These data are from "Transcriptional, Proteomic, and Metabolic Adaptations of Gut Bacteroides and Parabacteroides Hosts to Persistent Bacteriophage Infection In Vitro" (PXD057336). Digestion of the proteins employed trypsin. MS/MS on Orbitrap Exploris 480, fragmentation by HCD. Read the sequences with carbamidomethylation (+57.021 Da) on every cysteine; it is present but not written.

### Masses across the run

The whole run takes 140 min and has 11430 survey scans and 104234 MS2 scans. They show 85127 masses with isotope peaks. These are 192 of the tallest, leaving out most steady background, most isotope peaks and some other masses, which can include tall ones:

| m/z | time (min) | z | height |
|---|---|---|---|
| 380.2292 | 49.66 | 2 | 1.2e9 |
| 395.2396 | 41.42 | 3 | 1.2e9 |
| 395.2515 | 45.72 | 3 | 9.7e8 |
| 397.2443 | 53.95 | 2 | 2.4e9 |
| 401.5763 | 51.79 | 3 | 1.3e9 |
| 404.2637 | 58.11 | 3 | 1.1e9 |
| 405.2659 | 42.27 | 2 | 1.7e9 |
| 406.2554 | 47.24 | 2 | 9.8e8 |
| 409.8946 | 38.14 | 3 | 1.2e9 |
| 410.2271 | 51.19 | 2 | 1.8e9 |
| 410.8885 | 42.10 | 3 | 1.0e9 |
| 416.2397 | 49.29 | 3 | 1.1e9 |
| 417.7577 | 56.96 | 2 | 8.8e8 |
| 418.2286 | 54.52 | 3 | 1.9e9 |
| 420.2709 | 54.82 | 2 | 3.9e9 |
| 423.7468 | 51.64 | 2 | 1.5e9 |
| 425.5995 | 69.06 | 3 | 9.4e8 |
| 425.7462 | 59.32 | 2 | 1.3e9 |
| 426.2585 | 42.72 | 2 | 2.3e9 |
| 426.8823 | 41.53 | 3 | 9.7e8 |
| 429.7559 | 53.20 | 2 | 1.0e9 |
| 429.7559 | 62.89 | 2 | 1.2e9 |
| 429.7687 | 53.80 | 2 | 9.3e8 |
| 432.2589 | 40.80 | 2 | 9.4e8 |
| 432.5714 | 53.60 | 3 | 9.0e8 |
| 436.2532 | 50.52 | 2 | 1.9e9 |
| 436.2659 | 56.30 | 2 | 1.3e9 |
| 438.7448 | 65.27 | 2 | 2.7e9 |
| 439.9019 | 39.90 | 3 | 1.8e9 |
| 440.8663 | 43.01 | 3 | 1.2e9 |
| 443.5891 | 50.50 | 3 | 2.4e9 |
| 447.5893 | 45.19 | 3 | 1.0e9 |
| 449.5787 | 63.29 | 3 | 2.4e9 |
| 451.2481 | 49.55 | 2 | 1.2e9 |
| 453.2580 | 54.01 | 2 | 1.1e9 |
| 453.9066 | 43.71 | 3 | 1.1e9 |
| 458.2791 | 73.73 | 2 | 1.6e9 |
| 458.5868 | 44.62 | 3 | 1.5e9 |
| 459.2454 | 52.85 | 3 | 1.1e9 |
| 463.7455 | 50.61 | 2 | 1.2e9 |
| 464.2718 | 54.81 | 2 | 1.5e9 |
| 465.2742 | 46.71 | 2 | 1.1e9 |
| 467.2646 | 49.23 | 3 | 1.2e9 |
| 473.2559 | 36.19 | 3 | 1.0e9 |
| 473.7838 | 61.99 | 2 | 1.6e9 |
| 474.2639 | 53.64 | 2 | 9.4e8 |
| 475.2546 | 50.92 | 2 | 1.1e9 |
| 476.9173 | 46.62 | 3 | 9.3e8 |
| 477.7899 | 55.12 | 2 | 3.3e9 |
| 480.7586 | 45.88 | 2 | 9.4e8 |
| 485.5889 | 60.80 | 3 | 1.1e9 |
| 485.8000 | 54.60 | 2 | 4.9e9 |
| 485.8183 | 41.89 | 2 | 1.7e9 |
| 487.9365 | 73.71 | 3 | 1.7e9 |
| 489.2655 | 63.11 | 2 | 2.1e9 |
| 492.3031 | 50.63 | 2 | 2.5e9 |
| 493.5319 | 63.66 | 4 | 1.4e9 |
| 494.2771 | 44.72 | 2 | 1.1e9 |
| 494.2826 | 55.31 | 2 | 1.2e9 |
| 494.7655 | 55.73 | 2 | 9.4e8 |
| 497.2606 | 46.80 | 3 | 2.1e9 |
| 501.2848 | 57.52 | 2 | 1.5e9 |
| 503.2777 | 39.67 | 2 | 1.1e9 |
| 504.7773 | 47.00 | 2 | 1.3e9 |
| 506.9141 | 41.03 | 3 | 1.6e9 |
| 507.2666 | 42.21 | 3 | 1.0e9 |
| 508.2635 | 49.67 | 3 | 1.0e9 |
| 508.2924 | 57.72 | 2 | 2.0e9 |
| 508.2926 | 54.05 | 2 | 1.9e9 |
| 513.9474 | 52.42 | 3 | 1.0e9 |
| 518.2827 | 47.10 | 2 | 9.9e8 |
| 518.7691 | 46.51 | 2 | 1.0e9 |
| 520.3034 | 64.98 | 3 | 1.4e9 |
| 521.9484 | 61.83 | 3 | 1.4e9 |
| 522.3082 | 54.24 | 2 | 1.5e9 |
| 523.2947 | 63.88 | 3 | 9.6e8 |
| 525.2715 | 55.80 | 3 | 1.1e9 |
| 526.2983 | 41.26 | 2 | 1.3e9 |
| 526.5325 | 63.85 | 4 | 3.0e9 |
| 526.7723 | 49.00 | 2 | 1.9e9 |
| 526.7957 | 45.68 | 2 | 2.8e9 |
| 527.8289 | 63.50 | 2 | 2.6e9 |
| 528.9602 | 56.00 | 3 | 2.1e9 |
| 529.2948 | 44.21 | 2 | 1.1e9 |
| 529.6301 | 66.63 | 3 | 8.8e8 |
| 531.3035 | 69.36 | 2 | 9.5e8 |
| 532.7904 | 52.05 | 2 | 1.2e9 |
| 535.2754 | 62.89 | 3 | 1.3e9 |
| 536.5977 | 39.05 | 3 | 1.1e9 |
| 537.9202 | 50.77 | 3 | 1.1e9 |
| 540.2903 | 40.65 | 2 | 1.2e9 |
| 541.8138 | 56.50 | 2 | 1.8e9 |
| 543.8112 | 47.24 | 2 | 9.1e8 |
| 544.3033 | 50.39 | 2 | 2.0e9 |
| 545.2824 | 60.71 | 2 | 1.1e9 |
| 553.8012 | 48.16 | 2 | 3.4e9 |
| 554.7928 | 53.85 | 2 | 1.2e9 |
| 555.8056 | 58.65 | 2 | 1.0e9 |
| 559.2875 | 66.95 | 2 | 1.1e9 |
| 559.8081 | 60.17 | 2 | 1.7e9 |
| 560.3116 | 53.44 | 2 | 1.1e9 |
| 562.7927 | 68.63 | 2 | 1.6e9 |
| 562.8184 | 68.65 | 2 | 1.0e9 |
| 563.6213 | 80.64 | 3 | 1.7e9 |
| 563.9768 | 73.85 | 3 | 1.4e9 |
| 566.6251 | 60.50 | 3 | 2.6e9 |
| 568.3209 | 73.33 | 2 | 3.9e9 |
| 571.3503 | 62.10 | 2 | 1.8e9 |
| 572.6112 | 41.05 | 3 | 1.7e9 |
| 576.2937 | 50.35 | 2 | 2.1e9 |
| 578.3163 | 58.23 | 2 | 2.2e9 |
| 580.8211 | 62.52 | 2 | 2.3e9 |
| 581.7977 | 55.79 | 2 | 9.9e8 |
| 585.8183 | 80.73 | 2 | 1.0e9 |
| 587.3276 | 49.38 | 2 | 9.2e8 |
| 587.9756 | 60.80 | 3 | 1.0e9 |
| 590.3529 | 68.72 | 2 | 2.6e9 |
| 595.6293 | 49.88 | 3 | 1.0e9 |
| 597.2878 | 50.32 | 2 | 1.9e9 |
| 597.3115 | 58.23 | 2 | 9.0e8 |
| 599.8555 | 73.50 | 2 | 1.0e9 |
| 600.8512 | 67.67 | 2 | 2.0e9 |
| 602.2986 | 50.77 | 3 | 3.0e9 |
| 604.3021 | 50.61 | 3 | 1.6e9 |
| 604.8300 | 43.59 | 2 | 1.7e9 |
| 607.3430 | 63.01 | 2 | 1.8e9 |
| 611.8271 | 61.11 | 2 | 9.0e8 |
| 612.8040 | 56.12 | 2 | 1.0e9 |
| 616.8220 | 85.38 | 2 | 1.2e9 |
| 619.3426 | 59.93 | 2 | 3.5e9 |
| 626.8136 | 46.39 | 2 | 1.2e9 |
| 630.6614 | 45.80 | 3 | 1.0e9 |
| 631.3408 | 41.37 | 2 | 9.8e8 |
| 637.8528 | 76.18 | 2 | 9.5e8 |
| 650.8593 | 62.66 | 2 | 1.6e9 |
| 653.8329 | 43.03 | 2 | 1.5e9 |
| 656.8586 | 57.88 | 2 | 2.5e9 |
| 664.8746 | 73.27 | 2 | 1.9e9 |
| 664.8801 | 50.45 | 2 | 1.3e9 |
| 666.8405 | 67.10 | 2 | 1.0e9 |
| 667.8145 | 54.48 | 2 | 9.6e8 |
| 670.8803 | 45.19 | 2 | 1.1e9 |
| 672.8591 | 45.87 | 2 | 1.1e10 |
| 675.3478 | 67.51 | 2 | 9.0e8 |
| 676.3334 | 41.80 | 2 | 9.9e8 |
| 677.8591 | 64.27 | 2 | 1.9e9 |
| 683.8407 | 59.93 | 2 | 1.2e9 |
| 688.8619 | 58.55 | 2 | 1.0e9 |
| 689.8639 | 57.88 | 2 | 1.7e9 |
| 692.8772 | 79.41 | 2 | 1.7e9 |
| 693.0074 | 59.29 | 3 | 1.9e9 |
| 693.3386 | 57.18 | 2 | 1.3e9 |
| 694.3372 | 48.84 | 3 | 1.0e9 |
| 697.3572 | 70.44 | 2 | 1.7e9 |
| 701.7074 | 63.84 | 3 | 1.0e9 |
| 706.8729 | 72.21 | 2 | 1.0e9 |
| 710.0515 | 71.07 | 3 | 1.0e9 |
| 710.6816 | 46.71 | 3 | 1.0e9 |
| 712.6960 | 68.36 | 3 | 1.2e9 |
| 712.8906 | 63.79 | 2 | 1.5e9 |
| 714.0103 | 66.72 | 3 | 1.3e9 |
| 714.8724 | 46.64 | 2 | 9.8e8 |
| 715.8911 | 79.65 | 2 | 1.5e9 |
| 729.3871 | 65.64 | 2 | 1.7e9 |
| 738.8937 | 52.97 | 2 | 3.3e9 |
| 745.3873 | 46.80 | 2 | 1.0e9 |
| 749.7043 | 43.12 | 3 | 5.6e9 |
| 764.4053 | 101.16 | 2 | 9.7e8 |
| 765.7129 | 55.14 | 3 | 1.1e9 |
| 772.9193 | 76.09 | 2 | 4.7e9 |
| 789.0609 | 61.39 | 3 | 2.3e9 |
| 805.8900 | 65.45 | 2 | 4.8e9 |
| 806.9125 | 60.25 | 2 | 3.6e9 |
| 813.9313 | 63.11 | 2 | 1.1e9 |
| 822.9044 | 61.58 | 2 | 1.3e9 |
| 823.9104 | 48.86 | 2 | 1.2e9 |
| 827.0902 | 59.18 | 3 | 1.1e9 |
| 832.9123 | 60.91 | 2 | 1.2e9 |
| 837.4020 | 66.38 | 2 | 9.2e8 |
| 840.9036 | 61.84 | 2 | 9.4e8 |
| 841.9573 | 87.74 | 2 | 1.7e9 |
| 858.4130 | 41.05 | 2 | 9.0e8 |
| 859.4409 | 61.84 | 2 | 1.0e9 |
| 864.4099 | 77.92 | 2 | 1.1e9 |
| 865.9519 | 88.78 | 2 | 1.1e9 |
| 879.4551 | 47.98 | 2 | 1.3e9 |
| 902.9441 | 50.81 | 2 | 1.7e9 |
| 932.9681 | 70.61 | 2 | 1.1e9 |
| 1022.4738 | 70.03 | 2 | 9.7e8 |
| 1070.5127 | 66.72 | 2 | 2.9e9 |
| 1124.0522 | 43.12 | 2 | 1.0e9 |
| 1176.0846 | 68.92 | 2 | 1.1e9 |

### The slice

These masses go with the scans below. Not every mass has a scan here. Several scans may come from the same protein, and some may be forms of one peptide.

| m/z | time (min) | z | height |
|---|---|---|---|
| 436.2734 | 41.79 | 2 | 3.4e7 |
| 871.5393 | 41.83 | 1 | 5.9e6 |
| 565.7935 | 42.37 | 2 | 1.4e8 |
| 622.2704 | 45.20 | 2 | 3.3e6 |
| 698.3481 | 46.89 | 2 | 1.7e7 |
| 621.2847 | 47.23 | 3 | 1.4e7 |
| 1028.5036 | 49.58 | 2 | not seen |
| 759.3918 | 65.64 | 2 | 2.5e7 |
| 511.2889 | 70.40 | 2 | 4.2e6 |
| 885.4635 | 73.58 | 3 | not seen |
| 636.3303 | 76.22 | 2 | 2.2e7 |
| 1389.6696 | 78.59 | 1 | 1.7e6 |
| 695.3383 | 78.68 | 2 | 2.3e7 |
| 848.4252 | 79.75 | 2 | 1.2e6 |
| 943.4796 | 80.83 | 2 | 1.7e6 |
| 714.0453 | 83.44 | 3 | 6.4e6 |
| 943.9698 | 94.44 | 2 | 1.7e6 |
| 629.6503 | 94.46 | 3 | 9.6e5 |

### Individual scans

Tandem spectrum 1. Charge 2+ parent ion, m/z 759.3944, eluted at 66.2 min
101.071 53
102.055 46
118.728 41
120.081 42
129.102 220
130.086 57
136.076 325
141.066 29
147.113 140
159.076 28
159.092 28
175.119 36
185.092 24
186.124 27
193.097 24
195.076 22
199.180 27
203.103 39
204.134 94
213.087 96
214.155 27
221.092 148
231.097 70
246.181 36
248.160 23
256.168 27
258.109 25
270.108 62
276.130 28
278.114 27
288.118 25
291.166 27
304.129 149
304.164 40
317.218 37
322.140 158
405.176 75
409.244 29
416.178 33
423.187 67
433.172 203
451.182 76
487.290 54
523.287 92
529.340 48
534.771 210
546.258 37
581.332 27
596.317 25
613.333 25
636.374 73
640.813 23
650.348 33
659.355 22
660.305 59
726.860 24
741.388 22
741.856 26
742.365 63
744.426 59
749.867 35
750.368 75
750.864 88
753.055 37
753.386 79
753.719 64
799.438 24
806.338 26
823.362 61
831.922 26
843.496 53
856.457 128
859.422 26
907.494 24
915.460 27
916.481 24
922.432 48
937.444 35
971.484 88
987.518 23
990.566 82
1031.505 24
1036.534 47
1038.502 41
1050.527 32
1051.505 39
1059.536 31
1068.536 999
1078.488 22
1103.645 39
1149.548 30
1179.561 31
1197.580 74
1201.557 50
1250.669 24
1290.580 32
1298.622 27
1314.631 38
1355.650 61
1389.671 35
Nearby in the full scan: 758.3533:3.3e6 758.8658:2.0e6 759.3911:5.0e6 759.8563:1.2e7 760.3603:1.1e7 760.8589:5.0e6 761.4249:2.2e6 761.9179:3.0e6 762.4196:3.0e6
Proposed peptide: KGLCSIYDTYLGK [90%]
Protein: Aminopeptidase (DWX27_14170, A0A3E4KQ90, Bacteroides intestinalis)
Explained peaks:
m/z 129.102: y1-H2O
m/z 130.086: y1-NH3
m/z 136.076: imm(Y)
m/z 147.113: y1
m/z 186.124: b2
m/z 204.134: y2
m/z 317.218: y3
m/z 581.332: y5
m/z 659.355: b6
m/z 859.422: y7
m/z 937.444: b8
m/z 1038.502: b9
m/z 1059.536: y9
m/z 1201.557: b10
m/z 1314.631: b11
m/z 1389.671: y12
Probable co-eluting peptide: YGTEPDGYINYVK/2 at m/z 759.86, with b2 221.092, y2 246.181, b3 322.140, y3 409.244, b4 451.182, y4 523.287, y5 636.374, y6 799.438, y7 856.457, y8 971.484, y9 1068.536, y10 1197.580, y11 1298.622, y12 1355.650

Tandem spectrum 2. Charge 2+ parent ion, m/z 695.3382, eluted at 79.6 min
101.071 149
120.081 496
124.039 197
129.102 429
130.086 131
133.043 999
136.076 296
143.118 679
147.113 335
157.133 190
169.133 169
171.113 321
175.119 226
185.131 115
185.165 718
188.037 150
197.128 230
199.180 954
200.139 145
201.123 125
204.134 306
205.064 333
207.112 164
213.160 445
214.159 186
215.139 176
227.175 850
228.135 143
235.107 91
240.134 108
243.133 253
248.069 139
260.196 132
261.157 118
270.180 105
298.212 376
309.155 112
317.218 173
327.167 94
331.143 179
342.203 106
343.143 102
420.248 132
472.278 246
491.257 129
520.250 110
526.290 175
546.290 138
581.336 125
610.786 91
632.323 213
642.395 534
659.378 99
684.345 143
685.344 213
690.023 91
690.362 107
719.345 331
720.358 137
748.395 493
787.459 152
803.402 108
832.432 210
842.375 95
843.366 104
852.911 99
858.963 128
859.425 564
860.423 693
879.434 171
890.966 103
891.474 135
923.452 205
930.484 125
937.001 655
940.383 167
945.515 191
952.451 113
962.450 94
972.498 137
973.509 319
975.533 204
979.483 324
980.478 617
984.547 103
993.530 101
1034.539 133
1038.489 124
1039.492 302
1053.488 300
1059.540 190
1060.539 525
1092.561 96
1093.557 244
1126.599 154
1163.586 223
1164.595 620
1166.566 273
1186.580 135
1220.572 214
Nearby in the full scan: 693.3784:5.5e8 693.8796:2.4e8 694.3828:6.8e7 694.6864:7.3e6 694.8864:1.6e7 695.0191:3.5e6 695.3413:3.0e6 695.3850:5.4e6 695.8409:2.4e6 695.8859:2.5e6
Against scan 1, this peptide measures about 128.11 Da lighter. Recurring here: scan 1's y1, y2, y3, y7 and y9.
Proposed peptide: GLCSIYDTYLGK [90%]
Protein: Aminopeptidase (DWX27_14170, A0A3E4KQ90, Bacteroides intestinalis)
Explained peaks:
m/z 129.102: y1-H2O
m/z 130.086: y1-NH3
m/z 133.043: imm(C(cam))
m/z 136.076: imm(Y)
m/z 143.118: a2
m/z 147.113: y1
m/z 171.113: b2
m/z 204.134: y2
m/z 317.218: y3
m/z 331.143: b3
m/z 859.425: y7
m/z 972.498: y8
m/z 1059.540: y9
Probable co-eluting peptide: LLAITENYPDLK/2 at m/z 695.39, with b2 227.175, y2 260.196, b3 298.212, y4 472.278, y9 1092.561, y10 1163.586

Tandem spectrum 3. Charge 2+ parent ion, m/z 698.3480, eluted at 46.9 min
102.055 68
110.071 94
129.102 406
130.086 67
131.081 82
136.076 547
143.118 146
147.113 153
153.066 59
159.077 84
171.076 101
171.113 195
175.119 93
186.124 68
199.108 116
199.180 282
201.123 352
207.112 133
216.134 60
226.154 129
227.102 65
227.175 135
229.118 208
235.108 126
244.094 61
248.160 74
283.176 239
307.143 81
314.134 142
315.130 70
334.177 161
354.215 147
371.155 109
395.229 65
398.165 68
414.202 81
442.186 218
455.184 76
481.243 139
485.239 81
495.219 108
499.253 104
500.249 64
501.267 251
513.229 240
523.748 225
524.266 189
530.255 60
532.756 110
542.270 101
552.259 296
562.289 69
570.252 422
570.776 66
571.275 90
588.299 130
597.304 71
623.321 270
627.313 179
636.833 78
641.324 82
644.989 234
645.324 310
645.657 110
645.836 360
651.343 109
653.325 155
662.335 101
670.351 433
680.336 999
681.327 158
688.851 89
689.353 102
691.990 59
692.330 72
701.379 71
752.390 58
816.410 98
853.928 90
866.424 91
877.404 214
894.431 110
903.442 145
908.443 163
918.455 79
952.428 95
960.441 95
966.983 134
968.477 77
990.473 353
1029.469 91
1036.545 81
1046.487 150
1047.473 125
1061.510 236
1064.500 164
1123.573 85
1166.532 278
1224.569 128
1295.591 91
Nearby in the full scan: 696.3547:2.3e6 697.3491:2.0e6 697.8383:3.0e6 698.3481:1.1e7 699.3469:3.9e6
Proposed peptide: VAYASSDLSPEQK picked at isotope +1 [99%]
Protein: ATP-dependent DNA helicase RecQ (recQ_1, A0A6N2RHJ7, Bacteroides intestinalis)
Explained peaks:
m/z 102.055: imm(E)
m/z 129.102: y1-H2O
m/z 130.086: y1-NH3
m/z 136.076: imm(Y)
m/z 143.118: a2
m/z 147.113: y1
m/z 171.113: b2
m/z 334.177: b3
m/z 501.267: y4
m/z 571.275: y5-NH3
m/z 588.299: y5
m/z 701.379: y6
m/z 816.410: y7
m/z 903.442: y8
m/z 990.473: y9
m/z 1061.510: y10
m/z 1224.569: y11

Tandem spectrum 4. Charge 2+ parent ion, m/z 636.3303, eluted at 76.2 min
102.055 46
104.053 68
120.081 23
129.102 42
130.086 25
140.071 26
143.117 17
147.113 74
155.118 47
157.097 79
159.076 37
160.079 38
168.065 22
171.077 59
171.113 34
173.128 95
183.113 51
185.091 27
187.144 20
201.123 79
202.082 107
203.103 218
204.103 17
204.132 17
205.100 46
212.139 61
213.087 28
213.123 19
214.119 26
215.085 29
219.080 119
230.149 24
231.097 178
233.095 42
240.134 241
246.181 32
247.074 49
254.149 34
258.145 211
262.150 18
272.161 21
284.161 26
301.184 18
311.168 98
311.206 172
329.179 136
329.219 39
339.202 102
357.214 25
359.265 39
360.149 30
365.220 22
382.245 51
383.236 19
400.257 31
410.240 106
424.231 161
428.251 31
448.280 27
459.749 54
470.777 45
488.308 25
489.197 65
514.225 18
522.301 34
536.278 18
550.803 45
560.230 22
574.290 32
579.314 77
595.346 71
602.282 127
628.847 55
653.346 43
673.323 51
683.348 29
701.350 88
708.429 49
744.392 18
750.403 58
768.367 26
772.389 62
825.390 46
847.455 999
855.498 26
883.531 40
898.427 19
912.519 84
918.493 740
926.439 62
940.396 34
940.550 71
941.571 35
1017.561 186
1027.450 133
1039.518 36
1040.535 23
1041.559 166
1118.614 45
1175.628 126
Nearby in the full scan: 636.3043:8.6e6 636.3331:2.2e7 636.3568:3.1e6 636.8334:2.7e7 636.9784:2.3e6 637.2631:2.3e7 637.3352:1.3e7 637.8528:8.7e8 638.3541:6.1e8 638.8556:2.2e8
Proposed peptide: TEEGFIFTTVK [90%]
Protein: Aminopeptidase (DWX27_14170, A0A3E4KQ90, Bacteroides intestinalis)
Explained peaks:
m/z 102.055: imm(E)
m/z 120.081: imm(F)
m/z 129.102: y1-H2O
m/z 130.086: y1-NH3
m/z 147.113: y1
m/z 203.103: a2
m/z 213.087: b2-H2O
m/z 231.097: b2
m/z 246.181: y2
m/z 329.219: y3-H2O
m/z 428.251: y7²⁺
m/z 448.280: y4
m/z 595.346: y5
m/z 708.429: y6
m/z 855.498: y7
m/z 912.519: y8
m/z 1041.559: y9

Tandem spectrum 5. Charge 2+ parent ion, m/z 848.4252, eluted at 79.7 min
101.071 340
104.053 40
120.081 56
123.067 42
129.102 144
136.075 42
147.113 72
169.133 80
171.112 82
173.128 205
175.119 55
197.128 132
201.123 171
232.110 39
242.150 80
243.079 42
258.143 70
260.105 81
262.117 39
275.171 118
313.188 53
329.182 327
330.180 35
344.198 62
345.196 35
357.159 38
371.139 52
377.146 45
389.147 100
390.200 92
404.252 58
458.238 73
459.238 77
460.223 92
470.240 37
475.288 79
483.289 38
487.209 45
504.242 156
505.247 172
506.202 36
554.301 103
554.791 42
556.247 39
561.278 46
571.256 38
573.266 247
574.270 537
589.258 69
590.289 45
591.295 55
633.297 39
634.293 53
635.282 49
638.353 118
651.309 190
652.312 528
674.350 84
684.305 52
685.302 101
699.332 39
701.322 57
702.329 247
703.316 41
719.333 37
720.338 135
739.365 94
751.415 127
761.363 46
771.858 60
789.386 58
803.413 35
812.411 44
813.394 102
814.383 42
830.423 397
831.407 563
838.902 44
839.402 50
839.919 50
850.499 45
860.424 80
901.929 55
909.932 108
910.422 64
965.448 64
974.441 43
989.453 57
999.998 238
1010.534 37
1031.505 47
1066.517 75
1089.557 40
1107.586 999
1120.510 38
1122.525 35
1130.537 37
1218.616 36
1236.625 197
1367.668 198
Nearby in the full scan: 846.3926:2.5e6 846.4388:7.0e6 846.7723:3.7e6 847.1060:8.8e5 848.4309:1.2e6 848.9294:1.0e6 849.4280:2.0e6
Proposed peptide: SLQMEPCVLYAGTVK [99%]
Protein: ATP-dependent DNA helicase RecQ (recQ_1, A0A6N2RHJ7, Bacteroides intestinalis)
Explained peaks:
m/z 101.071: imm(Q)
m/z 104.053: imm(M)
m/z 129.102: y1-H2O
m/z 136.075: imm(Y)
m/z 147.113: y1
m/z 173.128: a2
m/z 201.123: b2
m/z 258.143: int GTV
m/z 329.182: b3
m/z 357.159: int PCV
m/z 371.139: int QME-H2O
m/z 389.147: int QME
m/z 404.252: y4
m/z 460.223: b4
m/z 470.240: int PCVL
m/z 475.288: y5
m/z 554.301: y10²⁺
m/z 571.256: b5-H2O
m/z 589.258: b5
m/z 638.353: y6
m/z 739.365: y13-H2O²⁺
m/z 839.919: prec-NH3²⁺
m/z 850.499: y8
m/z 1010.534: y9
m/z 1107.586: y10
m/z 1218.616: y11-H2O
m/z 1236.625: y11
m/z 1367.668: y12

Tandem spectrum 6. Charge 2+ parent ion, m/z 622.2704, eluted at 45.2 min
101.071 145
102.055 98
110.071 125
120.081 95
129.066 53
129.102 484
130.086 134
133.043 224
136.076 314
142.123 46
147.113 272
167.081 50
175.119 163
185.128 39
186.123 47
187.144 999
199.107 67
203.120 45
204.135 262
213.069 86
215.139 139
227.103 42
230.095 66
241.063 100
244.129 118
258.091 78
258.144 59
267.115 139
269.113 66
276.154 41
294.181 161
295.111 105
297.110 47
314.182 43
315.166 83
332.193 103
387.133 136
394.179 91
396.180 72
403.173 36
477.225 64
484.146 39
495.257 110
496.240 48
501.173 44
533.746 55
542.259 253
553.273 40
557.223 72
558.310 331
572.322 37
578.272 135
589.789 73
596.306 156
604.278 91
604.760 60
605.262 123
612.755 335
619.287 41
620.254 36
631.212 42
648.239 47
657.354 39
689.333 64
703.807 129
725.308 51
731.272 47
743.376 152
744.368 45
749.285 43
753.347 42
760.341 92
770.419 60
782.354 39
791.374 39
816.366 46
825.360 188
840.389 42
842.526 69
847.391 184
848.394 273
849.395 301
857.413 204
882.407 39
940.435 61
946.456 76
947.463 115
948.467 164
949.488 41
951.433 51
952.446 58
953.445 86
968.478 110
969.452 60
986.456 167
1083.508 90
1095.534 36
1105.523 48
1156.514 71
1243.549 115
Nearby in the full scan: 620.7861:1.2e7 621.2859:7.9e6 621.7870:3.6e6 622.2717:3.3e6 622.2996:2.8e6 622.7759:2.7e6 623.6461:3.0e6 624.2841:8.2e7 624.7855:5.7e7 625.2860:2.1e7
Proposed peptide: CPENFTYQGK [90%]
Protein: Aminopeptidase (DWX27_14170, A0A3E4KQ90, Bacteroides intestinalis)
Explained peaks:
m/z 101.071: imm(Q)
m/z 102.055: imm(E)
m/z 120.081: imm(F)
m/z 129.102: y1-H2O
m/z 130.086: y1-NH3
m/z 133.043: a1
m/z 136.076: imm(Y)
m/z 147.113: y1
m/z 186.123: y2-H2O
m/z 204.135: y2
m/z 230.095: a2
m/z 258.091: b2
m/z 314.182: y3-H2O
m/z 315.166: y3-NH3
m/z 332.193: y3
m/z 387.133: b3
m/z 484.146: b4-NH3
m/z 495.257: y4
m/z 501.173: b4
m/z 533.746: y9-NH3²⁺
m/z 542.259: y9²⁺
m/z 596.306: y5
m/z 620.254: a5
m/z 631.212: b5-NH3
m/z 648.239: b5
m/z 731.272: b6-H2O
m/z 743.376: y6
m/z 749.285: b6
m/z 840.389: y7-NH3
m/z 857.413: y7
m/z 986.456: y8
m/z 1083.508: y9
Probable co-eluting peptide: TISGVYSSESKNDSDFK/3 at m/z 621.96, with b2 215.139, y2 294.181, y4 496.240, y6 725.308, y8 940.435, y10 1156.514, y11 1243.549

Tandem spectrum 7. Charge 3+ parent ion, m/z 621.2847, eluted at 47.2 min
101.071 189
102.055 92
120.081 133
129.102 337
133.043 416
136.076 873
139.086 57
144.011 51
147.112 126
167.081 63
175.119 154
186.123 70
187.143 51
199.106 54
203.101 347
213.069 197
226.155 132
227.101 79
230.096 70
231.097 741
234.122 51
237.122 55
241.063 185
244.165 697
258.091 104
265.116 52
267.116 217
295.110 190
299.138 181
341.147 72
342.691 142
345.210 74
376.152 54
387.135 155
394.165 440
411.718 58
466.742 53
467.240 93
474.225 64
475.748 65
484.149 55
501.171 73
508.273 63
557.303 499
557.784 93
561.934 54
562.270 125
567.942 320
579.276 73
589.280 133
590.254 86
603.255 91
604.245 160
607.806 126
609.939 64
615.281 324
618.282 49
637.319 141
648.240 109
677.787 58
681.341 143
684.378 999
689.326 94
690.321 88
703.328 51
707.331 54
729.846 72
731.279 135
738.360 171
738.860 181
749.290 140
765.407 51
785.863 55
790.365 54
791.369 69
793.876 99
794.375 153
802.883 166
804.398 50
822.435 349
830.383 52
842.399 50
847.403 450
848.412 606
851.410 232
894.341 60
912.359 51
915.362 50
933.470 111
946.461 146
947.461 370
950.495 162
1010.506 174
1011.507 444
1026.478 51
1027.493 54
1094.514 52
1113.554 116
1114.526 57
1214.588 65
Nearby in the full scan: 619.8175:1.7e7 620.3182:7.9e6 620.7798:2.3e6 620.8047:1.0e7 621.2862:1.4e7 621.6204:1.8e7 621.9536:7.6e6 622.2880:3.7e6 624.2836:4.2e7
Compared with scan 6, this peptide measures about 618.31 Da heavier. The peaks in common include that scan's b2, b3, b4, b5, b6 and y1. Moved by the same mass, divided by the ion's charge: that scan's y2 to 822.435 (y7 here), y3 to 950.495 (y8 here), y4 to 1113.554 (y9 here), y5 to 1214.588 (y10 here), y9²⁺ to 851.410 (y14²⁺ here).
Proposed peptide: CPENFTYQGKEYTPK [99%]
Protein: Aminopeptidase (DWX27_14170, A0A3E4KQ90, Bacteroides intestinalis)
Explained peaks:
m/z 101.071: imm(Q)
m/z 102.055: imm(E)
m/z 120.081: imm(F)
m/z 129.102: y1-H2O
m/z 133.043: a1
m/z 136.076: imm(Y)
m/z 147.112: y1
m/z 226.155: y2-H2O
m/z 230.096: a2
m/z 244.165: y2
m/z 258.091: b2
m/z 341.147: int PEN
m/z 345.210: y3
m/z 387.135: b3
m/z 411.718: y7²⁺
m/z 466.742: y8-H2O²⁺
m/z 467.240: y8-NH3²⁺
m/z 475.748: y8²⁺
m/z 484.149: b4-NH3
m/z 501.171: b4
m/z 508.273: y4
m/z 567.942: y14³⁺
m/z 607.806: y10²⁺
m/z 615.281: prec-H2O³⁺
m/z 637.319: y5
m/z 648.240: b5
m/z 677.787: b11²⁺
m/z 681.341: y11²⁺
m/z 729.846: y12-NH3²⁺
m/z 731.279: b6-H2O
m/z 738.360: y12²⁺
m/z 738.860: y12²⁺ iso1
m/z 749.290: b6
m/z 765.407: y6
m/z 793.876: y13-H2O²⁺
m/z 794.375: y13-NH3²⁺
m/z 802.883: y13²⁺
m/z 822.435: y7
m/z 842.399: y14-H2O²⁺
m/z 851.410: y14²⁺
m/z 894.341: b7-H2O
m/z 912.359: b7
m/z 933.470: y8-NH3
m/z 950.495: y8
m/z 1113.554: y9
m/z 1214.588: y10

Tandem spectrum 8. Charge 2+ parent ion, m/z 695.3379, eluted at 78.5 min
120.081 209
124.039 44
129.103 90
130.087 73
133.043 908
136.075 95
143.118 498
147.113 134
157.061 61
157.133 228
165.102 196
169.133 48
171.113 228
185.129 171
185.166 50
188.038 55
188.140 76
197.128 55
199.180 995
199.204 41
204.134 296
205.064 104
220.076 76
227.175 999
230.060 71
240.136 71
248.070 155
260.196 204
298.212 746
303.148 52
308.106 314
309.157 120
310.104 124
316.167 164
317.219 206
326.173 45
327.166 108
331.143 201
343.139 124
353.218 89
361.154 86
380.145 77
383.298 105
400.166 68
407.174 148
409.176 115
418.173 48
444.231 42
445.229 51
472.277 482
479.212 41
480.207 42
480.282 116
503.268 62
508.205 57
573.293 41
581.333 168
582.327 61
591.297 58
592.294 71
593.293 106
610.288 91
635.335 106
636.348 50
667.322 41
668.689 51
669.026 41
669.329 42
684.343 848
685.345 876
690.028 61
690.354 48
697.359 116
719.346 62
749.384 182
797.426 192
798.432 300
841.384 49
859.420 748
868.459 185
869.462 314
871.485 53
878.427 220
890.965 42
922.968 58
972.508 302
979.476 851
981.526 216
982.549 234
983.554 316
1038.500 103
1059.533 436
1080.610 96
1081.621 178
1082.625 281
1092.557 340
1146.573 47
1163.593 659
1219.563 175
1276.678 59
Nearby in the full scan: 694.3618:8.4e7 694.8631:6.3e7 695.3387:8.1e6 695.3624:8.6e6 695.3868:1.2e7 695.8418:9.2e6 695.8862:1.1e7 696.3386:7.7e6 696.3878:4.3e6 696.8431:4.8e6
The same precursor as scan 2. Recurring here: that scan's b2, b3, y1, y2, y3, y7, y8 and y9.
Proposed peptide: GLCSIYDTYLGK [99%]
Protein: Aminopeptidase (DWX27_14170, A0A3E4KQ90, Bacteroides intestinalis)
Explained peaks:
m/z 129.103: y1-H2O
m/z 130.087: y1-NH3
m/z 133.043: imm(C(cam))
m/z 136.075: imm(Y)
m/z 143.118: a2
m/z 147.113: y1
m/z 171.113: b2
m/z 204.134: y2
m/z 303.148: a3
m/z 317.219: y3
m/z 331.143: b3
m/z 361.154: int LCS
m/z 380.145: int YDT
m/z 400.166: b4-H2O
m/z 418.173: b4
m/z 479.212: int SIYD
m/z 480.282: y4
m/z 581.333: y5
m/z 610.288: y10²⁺
m/z 859.420: y7
m/z 972.508: y8
m/z 1059.533: y9
m/z 1219.563: y10
Probable co-eluting peptide: LLAITENYPDLK/2 at m/z 695.39, with b2 227.175, y2 260.196, b3 298.212, y4 472.277, y6 749.384, y7 878.427, y8 979.476, y9 1092.557, y10 1163.593, y11 1276.678

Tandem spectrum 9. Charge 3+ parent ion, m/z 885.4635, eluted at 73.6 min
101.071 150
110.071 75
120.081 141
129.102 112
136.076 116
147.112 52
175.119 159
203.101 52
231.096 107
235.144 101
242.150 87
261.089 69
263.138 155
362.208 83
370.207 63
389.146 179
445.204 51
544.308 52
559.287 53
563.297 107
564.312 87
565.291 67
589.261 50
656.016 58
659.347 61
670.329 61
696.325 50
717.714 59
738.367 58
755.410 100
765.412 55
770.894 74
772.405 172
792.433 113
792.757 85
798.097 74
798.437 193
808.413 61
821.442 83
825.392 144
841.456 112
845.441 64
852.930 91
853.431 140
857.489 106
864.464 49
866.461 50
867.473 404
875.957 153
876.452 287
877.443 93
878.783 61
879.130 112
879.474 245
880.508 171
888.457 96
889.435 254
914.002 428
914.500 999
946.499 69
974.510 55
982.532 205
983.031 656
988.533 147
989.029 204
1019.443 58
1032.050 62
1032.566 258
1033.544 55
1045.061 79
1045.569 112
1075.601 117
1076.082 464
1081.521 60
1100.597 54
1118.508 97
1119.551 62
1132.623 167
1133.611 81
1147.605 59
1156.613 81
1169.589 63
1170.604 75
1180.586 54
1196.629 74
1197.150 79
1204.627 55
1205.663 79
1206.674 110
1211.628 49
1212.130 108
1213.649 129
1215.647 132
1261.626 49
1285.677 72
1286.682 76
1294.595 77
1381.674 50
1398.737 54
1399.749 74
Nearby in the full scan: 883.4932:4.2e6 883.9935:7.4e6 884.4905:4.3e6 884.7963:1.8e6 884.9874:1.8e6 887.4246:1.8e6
Proposed peptide: TEEGFIFTTVKENPITSVKNQNR picked at isotope +2 [75%]
Protein: Aminopeptidase (DWX27_14170, A0A3E4KQ90, Bacteroides intestinalis), if the peptide is right
Explained peaks:
m/z 101.071: imm(Q)
m/z 120.081: imm(F)
m/z 175.119: y1
m/z 203.101: a2
m/z 231.096: b2
m/z 659.347: y5
m/z 755.410: y13-H2O²⁺
m/z 845.441: y7
m/z 864.464: y15²⁺
m/z 878.783: prec-H2O³⁺
m/z 879.130: prec-NH3³⁺
m/z 946.499: y8
m/z 988.533: y17²⁺
m/z 989.029: y17²⁺ iso1
m/z 1045.061: y18²⁺
m/z 1045.569: y18²⁺ iso1
m/z 1156.613: y10
m/z 1211.628: y21²⁺
m/z 1212.130: y21²⁺ iso1
m/z 1399.749: y12

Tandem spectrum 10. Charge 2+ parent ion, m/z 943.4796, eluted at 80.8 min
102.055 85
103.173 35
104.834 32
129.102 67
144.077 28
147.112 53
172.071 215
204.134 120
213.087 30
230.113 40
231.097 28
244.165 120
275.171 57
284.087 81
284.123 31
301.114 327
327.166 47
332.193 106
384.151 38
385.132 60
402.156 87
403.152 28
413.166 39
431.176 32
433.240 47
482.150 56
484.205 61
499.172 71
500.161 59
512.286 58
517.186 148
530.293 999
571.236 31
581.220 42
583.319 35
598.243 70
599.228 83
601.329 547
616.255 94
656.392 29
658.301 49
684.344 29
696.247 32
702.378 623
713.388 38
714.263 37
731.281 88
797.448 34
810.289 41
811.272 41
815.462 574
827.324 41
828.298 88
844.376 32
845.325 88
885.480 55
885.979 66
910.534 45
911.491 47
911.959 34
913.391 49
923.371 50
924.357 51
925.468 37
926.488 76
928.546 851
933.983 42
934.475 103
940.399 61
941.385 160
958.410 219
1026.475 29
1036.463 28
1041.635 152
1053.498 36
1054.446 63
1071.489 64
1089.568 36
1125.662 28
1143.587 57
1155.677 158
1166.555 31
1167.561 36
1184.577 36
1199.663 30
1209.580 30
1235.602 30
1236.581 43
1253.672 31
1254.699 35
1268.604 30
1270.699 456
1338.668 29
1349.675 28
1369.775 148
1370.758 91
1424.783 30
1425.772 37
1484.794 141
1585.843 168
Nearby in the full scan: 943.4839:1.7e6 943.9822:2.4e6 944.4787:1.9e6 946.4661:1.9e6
Proposed peptide: NGETDVDNILLTAPTGAGK [99%]
Protein: ATP-dependent DNA helicase RecQ (recQ_1, A0A6N2RHJ7, Bacteroides intestinalis)
Explained peaks:
m/z 102.055: imm(E)
m/z 129.102: y1-H2O
m/z 144.077: a2
m/z 147.112: y1
m/z 172.071: b2
m/z 204.134: y2
m/z 213.087: int ET-H2O
m/z 230.113: int TGA
m/z 231.097: int ET
m/z 275.171: y3
m/z 284.087: b3-NH3
m/z 301.114: b3
m/z 327.166: int APTG
m/z 332.193: y4
m/z 384.151: b4-H2O
m/z 385.132: b4-NH3
m/z 431.176: int TDVD
m/z 433.240: y5
m/z 500.161: b5-NH3
m/z 512.286: y6-H2O
m/z 517.186: b5
m/z 530.293: y6
m/z 583.319: y7-H2O
m/z 598.243: b6-H2O
m/z 599.228: b6-NH3
m/z 601.329: y7
m/z 616.255: b6
m/z 702.378: y8
m/z 714.263: b7-NH3
m/z 731.281: b7
m/z 797.448: y9-H2O
m/z 815.462: y9
m/z 828.298: b8-NH3
m/z 845.325: b8
m/z 910.534: y10-H2O
m/z 928.546: y10
m/z 934.475: prec-H2O²⁺
m/z 940.399: b9-H2O
m/z 941.385: b9-NH3
m/z 958.410: b9
m/z 1041.635: y11
m/z 1071.489: b10
m/z 1155.677: y12
m/z 1167.561: b11-NH3
m/z 1184.577: b11
m/z 1253.672: y13-NH3
m/z 1268.604: b12-NH3
m/z 1270.699: y13
m/z 1369.775: y14
m/z 1484.794: y15
m/z 1585.843: y16

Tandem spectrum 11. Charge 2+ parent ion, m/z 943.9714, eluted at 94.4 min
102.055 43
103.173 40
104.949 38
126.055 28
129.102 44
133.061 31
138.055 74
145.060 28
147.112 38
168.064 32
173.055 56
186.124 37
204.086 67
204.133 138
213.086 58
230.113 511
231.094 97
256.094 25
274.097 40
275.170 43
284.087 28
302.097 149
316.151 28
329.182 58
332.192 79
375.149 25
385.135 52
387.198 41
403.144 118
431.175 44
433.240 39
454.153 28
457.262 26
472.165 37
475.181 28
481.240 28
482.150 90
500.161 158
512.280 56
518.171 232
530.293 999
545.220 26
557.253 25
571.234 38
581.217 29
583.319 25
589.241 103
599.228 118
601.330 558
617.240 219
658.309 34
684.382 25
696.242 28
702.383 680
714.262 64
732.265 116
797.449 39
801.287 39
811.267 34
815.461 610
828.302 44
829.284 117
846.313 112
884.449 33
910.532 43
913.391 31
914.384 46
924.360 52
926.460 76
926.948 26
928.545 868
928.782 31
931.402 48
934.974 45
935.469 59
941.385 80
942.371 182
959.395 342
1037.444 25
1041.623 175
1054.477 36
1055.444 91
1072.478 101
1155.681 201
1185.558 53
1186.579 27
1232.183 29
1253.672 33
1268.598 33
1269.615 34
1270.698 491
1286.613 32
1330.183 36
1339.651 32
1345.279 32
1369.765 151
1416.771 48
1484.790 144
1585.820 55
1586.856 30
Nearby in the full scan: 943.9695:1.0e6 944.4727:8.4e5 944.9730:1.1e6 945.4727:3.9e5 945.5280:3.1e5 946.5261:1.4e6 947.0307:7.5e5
Against scan 10, this peptide measures about 0.98 Da heavier. The peaks in common include scan 10's y8, y9, y10, y11, y12, y13, y14 and y15. Moved by the same mass: scan 10's b2 to 173.055, b3 to 302.097, b5 to 518.171, b6 to 617.240, b7 to 732.265.
Proposed peptide: N[+0.9840]GETDVDNILLTAPTGAGK [99%]
Protein: ATP-dependent DNA helicase RecQ (recQ_1, A0A6N2RHJ7, Bacteroides intestinalis)
Explained peaks:
m/z 102.055: imm(E)
m/z 129.102: y1-H2O
m/z 145.060: a2
m/z 147.112: y1
m/z 173.055: b2
m/z 186.124: y2-H2O
m/z 204.133: y2
m/z 230.113: int TGA
m/z 275.170: y3
m/z 284.087: b3-H2O
m/z 302.097: b3
m/z 316.151: int TDV
m/z 332.192: y4
m/z 375.149: a4
m/z 385.135: b4-H2O
m/z 403.144: b4
m/z 431.175: int TDVD
m/z 433.240: y5
m/z 500.161: b5-H2O
m/z 512.280: y6-H2O
m/z 518.171: b5
m/z 530.293: y6
m/z 583.319: y7-H2O
m/z 589.241: a6
m/z 599.228: b6-H2O
m/z 601.330: y7
m/z 617.240: b6
m/z 702.383: y8
m/z 714.262: b7-H2O
m/z 732.265: b7
m/z 797.449: y9-H2O
m/z 815.461: y9
m/z 828.302: b8-H2O
m/z 829.284: b8-NH3
m/z 846.313: b8
m/z 910.532: y10-H2O
m/z 928.545: y10
m/z 931.402: a9
m/z 934.974: prec-H2O²⁺
m/z 935.469: prec-H2O²⁺ iso1
m/z 941.385: b9-H2O
m/z 942.371: b9-NH3
m/z 959.395: b9
m/z 1041.623: y11
m/z 1054.477: b10-H2O
m/z 1055.444: b10-NH3
m/z 1072.478: b10
m/z 1155.681: y12
m/z 1185.558: b11
m/z 1253.672: y13-NH3
m/z 1268.598: b12-H2O
m/z 1270.698: y13
m/z 1286.613: b12
m/z 1339.651: b13-H2O
m/z 1369.765: y14
m/z 1484.790: y15

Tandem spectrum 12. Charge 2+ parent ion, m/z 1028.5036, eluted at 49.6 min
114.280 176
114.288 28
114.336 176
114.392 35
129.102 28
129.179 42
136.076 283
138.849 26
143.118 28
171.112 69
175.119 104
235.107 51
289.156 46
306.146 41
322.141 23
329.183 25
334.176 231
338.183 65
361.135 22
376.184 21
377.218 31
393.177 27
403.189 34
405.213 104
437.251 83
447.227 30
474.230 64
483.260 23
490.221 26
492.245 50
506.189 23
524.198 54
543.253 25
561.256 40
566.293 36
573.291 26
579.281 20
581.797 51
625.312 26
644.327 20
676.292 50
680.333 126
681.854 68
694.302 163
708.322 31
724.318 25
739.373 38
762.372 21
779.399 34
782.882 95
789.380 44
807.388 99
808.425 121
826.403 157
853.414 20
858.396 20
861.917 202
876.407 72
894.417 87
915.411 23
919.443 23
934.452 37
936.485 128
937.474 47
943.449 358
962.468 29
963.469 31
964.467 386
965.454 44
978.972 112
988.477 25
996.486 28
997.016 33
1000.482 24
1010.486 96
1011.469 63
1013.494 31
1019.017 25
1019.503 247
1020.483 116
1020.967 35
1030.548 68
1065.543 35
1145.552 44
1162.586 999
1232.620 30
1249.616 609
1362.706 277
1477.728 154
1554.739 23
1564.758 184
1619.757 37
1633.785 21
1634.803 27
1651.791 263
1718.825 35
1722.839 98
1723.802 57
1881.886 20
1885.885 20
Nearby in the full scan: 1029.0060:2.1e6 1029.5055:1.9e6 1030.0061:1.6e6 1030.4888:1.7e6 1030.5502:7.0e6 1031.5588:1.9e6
Proposed peptide: VAYASSDLSPEQKNEVYR [99%]
Protein: ATP-dependent DNA helicase RecQ (recQ_1, A0A6N2RHJ7, Bacteroides intestinalis)
Explained peaks:
m/z 136.076: imm(Y)
m/z 143.118: a2
m/z 171.112: b2
m/z 175.119: y1
m/z 235.107: int AY
m/z 306.146: int AYA
m/z 322.141: int YAS
m/z 334.176: b3
m/z 338.183: y2
m/z 361.135: int ASSD
m/z 377.218: a4
m/z 393.177: int AYAS
m/z 405.213: b4
m/z 437.251: y3
m/z 474.230: b5-H2O
m/z 492.245: b5
m/z 566.293: y4
m/z 579.281: b6
m/z 581.797: y9²⁺
m/z 625.312: y10²⁺
m/z 676.292: b7-H2O
m/z 680.333: y5
m/z 681.854: y11²⁺
m/z 694.302: b7
m/z 739.373: y12²⁺
m/z 782.882: y13²⁺
m/z 789.380: b8-H2O
m/z 807.388: b8
m/z 808.425: y6
m/z 826.403: y14²⁺
m/z 853.414: y15-NH3²⁺
m/z 861.917: y15²⁺
m/z 876.407: b9-H2O
m/z 894.417: b9
m/z 934.452: y16-H2O²⁺
m/z 936.485: y7
m/z 943.449: y16²⁺
m/z 978.972: y17²⁺
m/z 1019.503: prec-H2O²⁺
m/z 1065.543: y8
m/z 1145.552: y9-NH3
m/z 1162.586: y9
m/z 1249.616: y10
m/z 1362.706: y11
m/z 1477.728: y12
m/z 1564.758: y13
m/z 1619.757: b15
m/z 1633.785: y14-H2O
m/z 1651.791: y14
m/z 1718.825: b16
m/z 1722.839: y15
m/z 1881.886: b17
m/z 1885.885: y16

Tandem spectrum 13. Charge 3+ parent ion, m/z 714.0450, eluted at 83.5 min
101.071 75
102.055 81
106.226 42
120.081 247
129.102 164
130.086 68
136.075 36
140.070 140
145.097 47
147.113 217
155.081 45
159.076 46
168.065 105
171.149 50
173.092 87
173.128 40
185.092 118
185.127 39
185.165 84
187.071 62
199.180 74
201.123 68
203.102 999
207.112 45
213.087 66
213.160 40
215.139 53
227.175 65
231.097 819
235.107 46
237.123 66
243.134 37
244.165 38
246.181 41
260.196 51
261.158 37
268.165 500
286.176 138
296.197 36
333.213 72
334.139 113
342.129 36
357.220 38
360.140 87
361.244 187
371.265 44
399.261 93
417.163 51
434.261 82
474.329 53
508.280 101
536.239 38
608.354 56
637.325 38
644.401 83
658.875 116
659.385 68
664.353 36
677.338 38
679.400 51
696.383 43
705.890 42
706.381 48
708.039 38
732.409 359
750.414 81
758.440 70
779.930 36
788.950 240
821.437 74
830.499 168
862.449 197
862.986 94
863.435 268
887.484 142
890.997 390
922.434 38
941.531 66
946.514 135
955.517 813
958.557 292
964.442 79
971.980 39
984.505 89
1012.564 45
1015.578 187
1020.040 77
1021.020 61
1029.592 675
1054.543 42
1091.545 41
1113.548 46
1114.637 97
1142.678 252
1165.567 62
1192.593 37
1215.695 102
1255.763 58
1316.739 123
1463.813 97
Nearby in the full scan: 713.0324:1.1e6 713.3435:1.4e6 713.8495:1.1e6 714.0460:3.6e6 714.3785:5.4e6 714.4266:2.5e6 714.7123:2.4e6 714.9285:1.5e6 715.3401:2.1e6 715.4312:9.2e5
Relative to scan 4, the neutral mass is about 868.47 Da heavier. Shared peaks include that scan's b2, y1 and y2. Shifted by that mass: that scan's y4 to 1316.739 (y12 here), y5 to 1463.813 (y13 here).
Proposed peptide: TEEGFIFTTVKENPITSVK [99%]
Protein: Aminopeptidase (DWX27_14170, A0A3E4KQ90, Bacteroides intestinalis)
Explained peaks:
m/z 102.055: imm(E)
m/z 120.081: imm(F)
m/z 129.102: y1-H2O
m/z 130.086: y1-NH3
m/z 147.113: y1
m/z 159.076: int EG-CO
m/z 173.128: int TV-CO
m/z 187.071: int EG
m/z 201.123: int TV
m/z 203.102: a2
m/z 213.087: b2-H2O
m/z 215.139: int IT
m/z 231.097: b2
m/z 246.181: y2
m/z 261.158: int FI
m/z 333.213: y3
m/z 334.139: int EGF
m/z 342.129: b3-H2O
m/z 360.140: b3
m/z 417.163: b4
m/z 434.261: y4
m/z 608.354: y11²⁺
m/z 644.401: y6
m/z 658.875: y12²⁺
m/z 708.039: prec-H2O³⁺
m/z 732.409: y13²⁺
m/z 758.440: y7
m/z 788.950: y14²⁺
m/z 887.484: y8
m/z 890.997: y16²⁺
m/z 946.514: y17-H2O²⁺
m/z 955.517: y17²⁺
m/z 1015.578: y9
m/z 1020.040: y18²⁺
m/z 1114.637: y10
m/z 1215.695: y11
m/z 1316.739: y12
m/z 1463.813: y13
Probable co-eluting peptide: ATLLAQDQLITLK/2 at m/z 714.43, with b2 173.092, y2 260.196, b3 286.176, y3 361.244, b4 399.261, y4 474.329, y7 830.499, y8 958.557, y9 1029.592, y10 1142.678, y11 1255.763

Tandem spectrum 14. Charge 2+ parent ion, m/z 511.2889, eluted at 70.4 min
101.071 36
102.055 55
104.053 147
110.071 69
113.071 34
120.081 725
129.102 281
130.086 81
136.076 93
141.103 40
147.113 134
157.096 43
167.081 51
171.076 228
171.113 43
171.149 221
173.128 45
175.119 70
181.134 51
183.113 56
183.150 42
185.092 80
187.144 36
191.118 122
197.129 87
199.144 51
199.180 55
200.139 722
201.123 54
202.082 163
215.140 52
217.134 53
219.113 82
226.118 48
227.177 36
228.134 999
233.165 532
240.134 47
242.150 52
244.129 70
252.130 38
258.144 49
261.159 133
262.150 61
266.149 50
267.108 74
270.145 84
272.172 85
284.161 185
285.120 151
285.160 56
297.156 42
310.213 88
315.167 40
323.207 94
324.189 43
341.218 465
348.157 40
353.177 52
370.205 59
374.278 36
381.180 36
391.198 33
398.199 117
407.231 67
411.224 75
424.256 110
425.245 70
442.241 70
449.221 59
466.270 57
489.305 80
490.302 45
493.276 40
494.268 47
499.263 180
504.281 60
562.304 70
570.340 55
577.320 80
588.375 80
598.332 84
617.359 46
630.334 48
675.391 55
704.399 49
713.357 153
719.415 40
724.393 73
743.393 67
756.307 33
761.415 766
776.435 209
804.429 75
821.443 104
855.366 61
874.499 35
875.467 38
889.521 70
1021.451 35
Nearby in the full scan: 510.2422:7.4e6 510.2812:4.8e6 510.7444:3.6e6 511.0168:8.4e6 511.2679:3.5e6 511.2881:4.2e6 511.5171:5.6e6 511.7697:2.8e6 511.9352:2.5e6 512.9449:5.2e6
Proposed peptide: FIGSLLESR [98%]
Protein: ATP-dependent DNA helicase RecQ (recQ_1, A0A6N2RHJ7, Bacteroides intestinalis)
Explained peaks:
m/z 102.055: imm(E)
m/z 120.081: imm(F)
m/z 175.119: y1
m/z 233.165: a2
m/z 240.134: int IGS-H2O
m/z 244.129: y4-NH3²⁺
m/z 258.144: int IGS
m/z 261.159: b2
m/z 262.150: y2
m/z 391.198: y3
m/z 504.281: y4
m/z 617.359: y5
m/z 704.399: y6
m/z 743.393: y7-H2O
m/z 761.415: y7
m/z 874.499: y8
Probable co-eluting peptide: VVEHECTPSILGMVDKVK/4 at m/z 511.02, with y1 147.113, b2 199.144, y3 374.278, y4 489.305, y5 588.375, y6 719.415, y7 776.435, b7 855.366, y8 889.521

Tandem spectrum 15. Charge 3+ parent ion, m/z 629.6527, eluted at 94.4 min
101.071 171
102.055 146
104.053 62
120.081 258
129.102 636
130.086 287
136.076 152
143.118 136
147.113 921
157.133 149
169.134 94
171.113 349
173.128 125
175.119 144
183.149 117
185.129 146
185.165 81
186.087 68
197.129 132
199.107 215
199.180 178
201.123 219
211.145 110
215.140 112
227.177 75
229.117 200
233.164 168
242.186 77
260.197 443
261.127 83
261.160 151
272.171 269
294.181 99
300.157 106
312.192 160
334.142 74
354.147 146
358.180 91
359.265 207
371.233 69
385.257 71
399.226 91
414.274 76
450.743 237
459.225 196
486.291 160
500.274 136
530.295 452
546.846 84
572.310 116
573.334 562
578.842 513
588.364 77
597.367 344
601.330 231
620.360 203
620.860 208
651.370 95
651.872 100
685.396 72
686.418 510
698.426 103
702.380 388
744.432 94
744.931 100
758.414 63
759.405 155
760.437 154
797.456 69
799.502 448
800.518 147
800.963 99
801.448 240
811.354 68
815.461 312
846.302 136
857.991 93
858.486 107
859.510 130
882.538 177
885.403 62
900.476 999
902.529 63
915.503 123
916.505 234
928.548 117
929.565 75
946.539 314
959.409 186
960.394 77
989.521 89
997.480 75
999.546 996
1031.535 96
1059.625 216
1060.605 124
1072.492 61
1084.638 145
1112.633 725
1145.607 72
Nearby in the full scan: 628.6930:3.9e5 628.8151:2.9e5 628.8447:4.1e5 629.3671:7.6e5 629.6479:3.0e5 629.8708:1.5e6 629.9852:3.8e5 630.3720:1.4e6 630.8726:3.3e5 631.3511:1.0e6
Same neutral mass as scan 11, at another charge and at about the same time. Shared peaks include scan 11's b9, b10, y1, y6, y7, y8, y9 and y10.
Proposed peptide: N[+0.9840]GETDVDNILLTAPTGAGK [70%] or NGETDVDN[+0.9840]ILLTAPTGAGK [15%]
Localization is not certain.
Protein: ATP-dependent DNA helicase RecQ (recQ_1, A0A6N2RHJ7, Bacteroides intestinalis)
Explained peaks (first sequence):
m/z 102.055: imm(E)
m/z 129.102: y1-H2O
m/z 130.086: y1-NH3
m/z 147.113: y1
m/z 399.226: y9-H2O²⁺
m/z 530.295: y6
m/z 601.330: y7
m/z 685.396: y14²⁺
m/z 702.380: y8
m/z 797.456: y9-H2O
m/z 815.461: y9
m/z 846.302: b8
m/z 928.548: y10
m/z 959.409: b9
m/z 1072.492: b10

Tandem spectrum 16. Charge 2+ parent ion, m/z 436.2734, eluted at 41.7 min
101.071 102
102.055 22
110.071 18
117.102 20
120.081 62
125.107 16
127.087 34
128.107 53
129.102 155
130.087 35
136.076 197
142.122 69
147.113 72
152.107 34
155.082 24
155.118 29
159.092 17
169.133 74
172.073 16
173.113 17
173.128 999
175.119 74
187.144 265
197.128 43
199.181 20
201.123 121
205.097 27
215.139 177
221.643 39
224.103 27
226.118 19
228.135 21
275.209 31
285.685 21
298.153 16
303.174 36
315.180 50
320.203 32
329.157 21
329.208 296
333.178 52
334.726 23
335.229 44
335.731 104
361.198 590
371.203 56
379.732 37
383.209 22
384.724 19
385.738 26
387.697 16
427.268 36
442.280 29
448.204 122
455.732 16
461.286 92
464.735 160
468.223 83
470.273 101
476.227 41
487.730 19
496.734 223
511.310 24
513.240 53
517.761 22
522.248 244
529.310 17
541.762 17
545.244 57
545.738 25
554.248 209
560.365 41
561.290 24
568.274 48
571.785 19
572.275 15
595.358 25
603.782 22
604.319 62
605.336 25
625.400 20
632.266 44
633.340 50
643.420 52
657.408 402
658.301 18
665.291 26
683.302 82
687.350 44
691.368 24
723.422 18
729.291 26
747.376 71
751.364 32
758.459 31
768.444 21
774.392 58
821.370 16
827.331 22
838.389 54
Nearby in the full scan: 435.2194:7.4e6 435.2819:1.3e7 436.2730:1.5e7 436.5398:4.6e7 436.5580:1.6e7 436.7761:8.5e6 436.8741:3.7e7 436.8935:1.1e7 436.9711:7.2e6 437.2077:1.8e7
Proposed peptide: LTPVWKK [99%]
Protein: Aminopeptidase (DWX27_14170, A0A3E4KQ90, Bacteroides intestinalis)
Explained peaks:
m/z 129.102: y1-H2O
m/z 130.087: y1-NH3
m/z 147.113: y1
m/z 159.092: imm(W)
m/z 187.144: a2
m/z 197.128: b2-H2O
m/z 215.139: b2
m/z 275.209: y2
m/z 329.208: y5²⁺
m/z 379.732: y6²⁺
m/z 383.209: int PVW
m/z 427.268: prec-H2O²⁺
m/z 461.286: y3
m/z 657.408: y5
m/z 758.459: y6

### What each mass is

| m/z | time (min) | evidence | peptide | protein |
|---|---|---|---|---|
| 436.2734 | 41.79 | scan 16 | LTPVWKK | Aminopeptidase (A0A3E4KQ90) |
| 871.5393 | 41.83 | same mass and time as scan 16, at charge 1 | LTPVWKK | Aminopeptidase (A0A3E4KQ90) |
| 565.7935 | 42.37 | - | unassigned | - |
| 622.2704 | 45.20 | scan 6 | CPENFTYQGK | Aminopeptidase (A0A3E4KQ90) |
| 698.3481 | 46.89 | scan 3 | VAYASSDLSPEQK picked at isotope +1 | ATP-dependent DNA helicase RecQ (A0A6N2RHJ7) |
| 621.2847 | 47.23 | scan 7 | CPENFTYQGKEYTPK | Aminopeptidase (A0A3E4KQ90) |
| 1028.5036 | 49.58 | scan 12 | VAYASSDLSPEQKNEVYR | ATP-dependent DNA helicase RecQ (A0A6N2RHJ7) |
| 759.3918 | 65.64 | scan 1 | KGLCSIYDTYLGK | Aminopeptidase (A0A3E4KQ90) |
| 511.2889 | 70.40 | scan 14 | FIGSLLESR | ATP-dependent DNA helicase RecQ (A0A6N2RHJ7) |
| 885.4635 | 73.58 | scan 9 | TEEGFIFTTVKENPITSVKNQNR picked at isotope +2 (uncertain) | Aminopeptidase (A0A3E4KQ90), if the peptide is right |
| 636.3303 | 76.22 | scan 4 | TEEGFIFTTVK | Aminopeptidase (A0A3E4KQ90) |
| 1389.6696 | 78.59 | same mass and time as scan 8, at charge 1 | GLCSIYDTYLGK | Aminopeptidase (A0A3E4KQ90) |
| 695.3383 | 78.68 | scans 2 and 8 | GLCSIYDTYLGK | Aminopeptidase (A0A3E4KQ90) |
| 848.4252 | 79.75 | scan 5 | SLQMEPCVLYAGTVK | ATP-dependent DNA helicase RecQ (A0A6N2RHJ7) |
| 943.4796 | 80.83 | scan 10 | NGETDVDNILLTAPTGAGK | ATP-dependent DNA helicase RecQ (A0A6N2RHJ7) |
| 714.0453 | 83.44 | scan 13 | TEEGFIFTTVKENPITSVK | Aminopeptidase (A0A3E4KQ90) |
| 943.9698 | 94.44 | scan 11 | N[+0.9840]GETDVDNILLTAPTGAGK | ATP-dependent DNA helicase RecQ (A0A6N2RHJ7) |
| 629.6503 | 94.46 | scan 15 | N[+0.9840]GETDVDNILLTAPTGAGK (site uncertain) | ATP-dependent DNA helicase RecQ (A0A6N2RHJ7) |

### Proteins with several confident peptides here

- Scans 1, 2, 4, 6, 7, 8, 13 and 16: 7 peptides of Aminopeptidase (DWX27_14170, A0A3E4KQ90, Bacteroides intestinalis). These scans cover residues 25-43 and 158-191 of its 395 residues. Scan 9 may belong here too.
- Scans 3, 5, 10, 11, 12, 14 and 15: 5 peptides of ATP-dependent DNA helicase RecQ (recQ_1, A0A6N2RHJ7, Bacteroides intestinalis). These scans cover residues 77-95, 139-156, 253-267 and 642-650 of its 813 residues.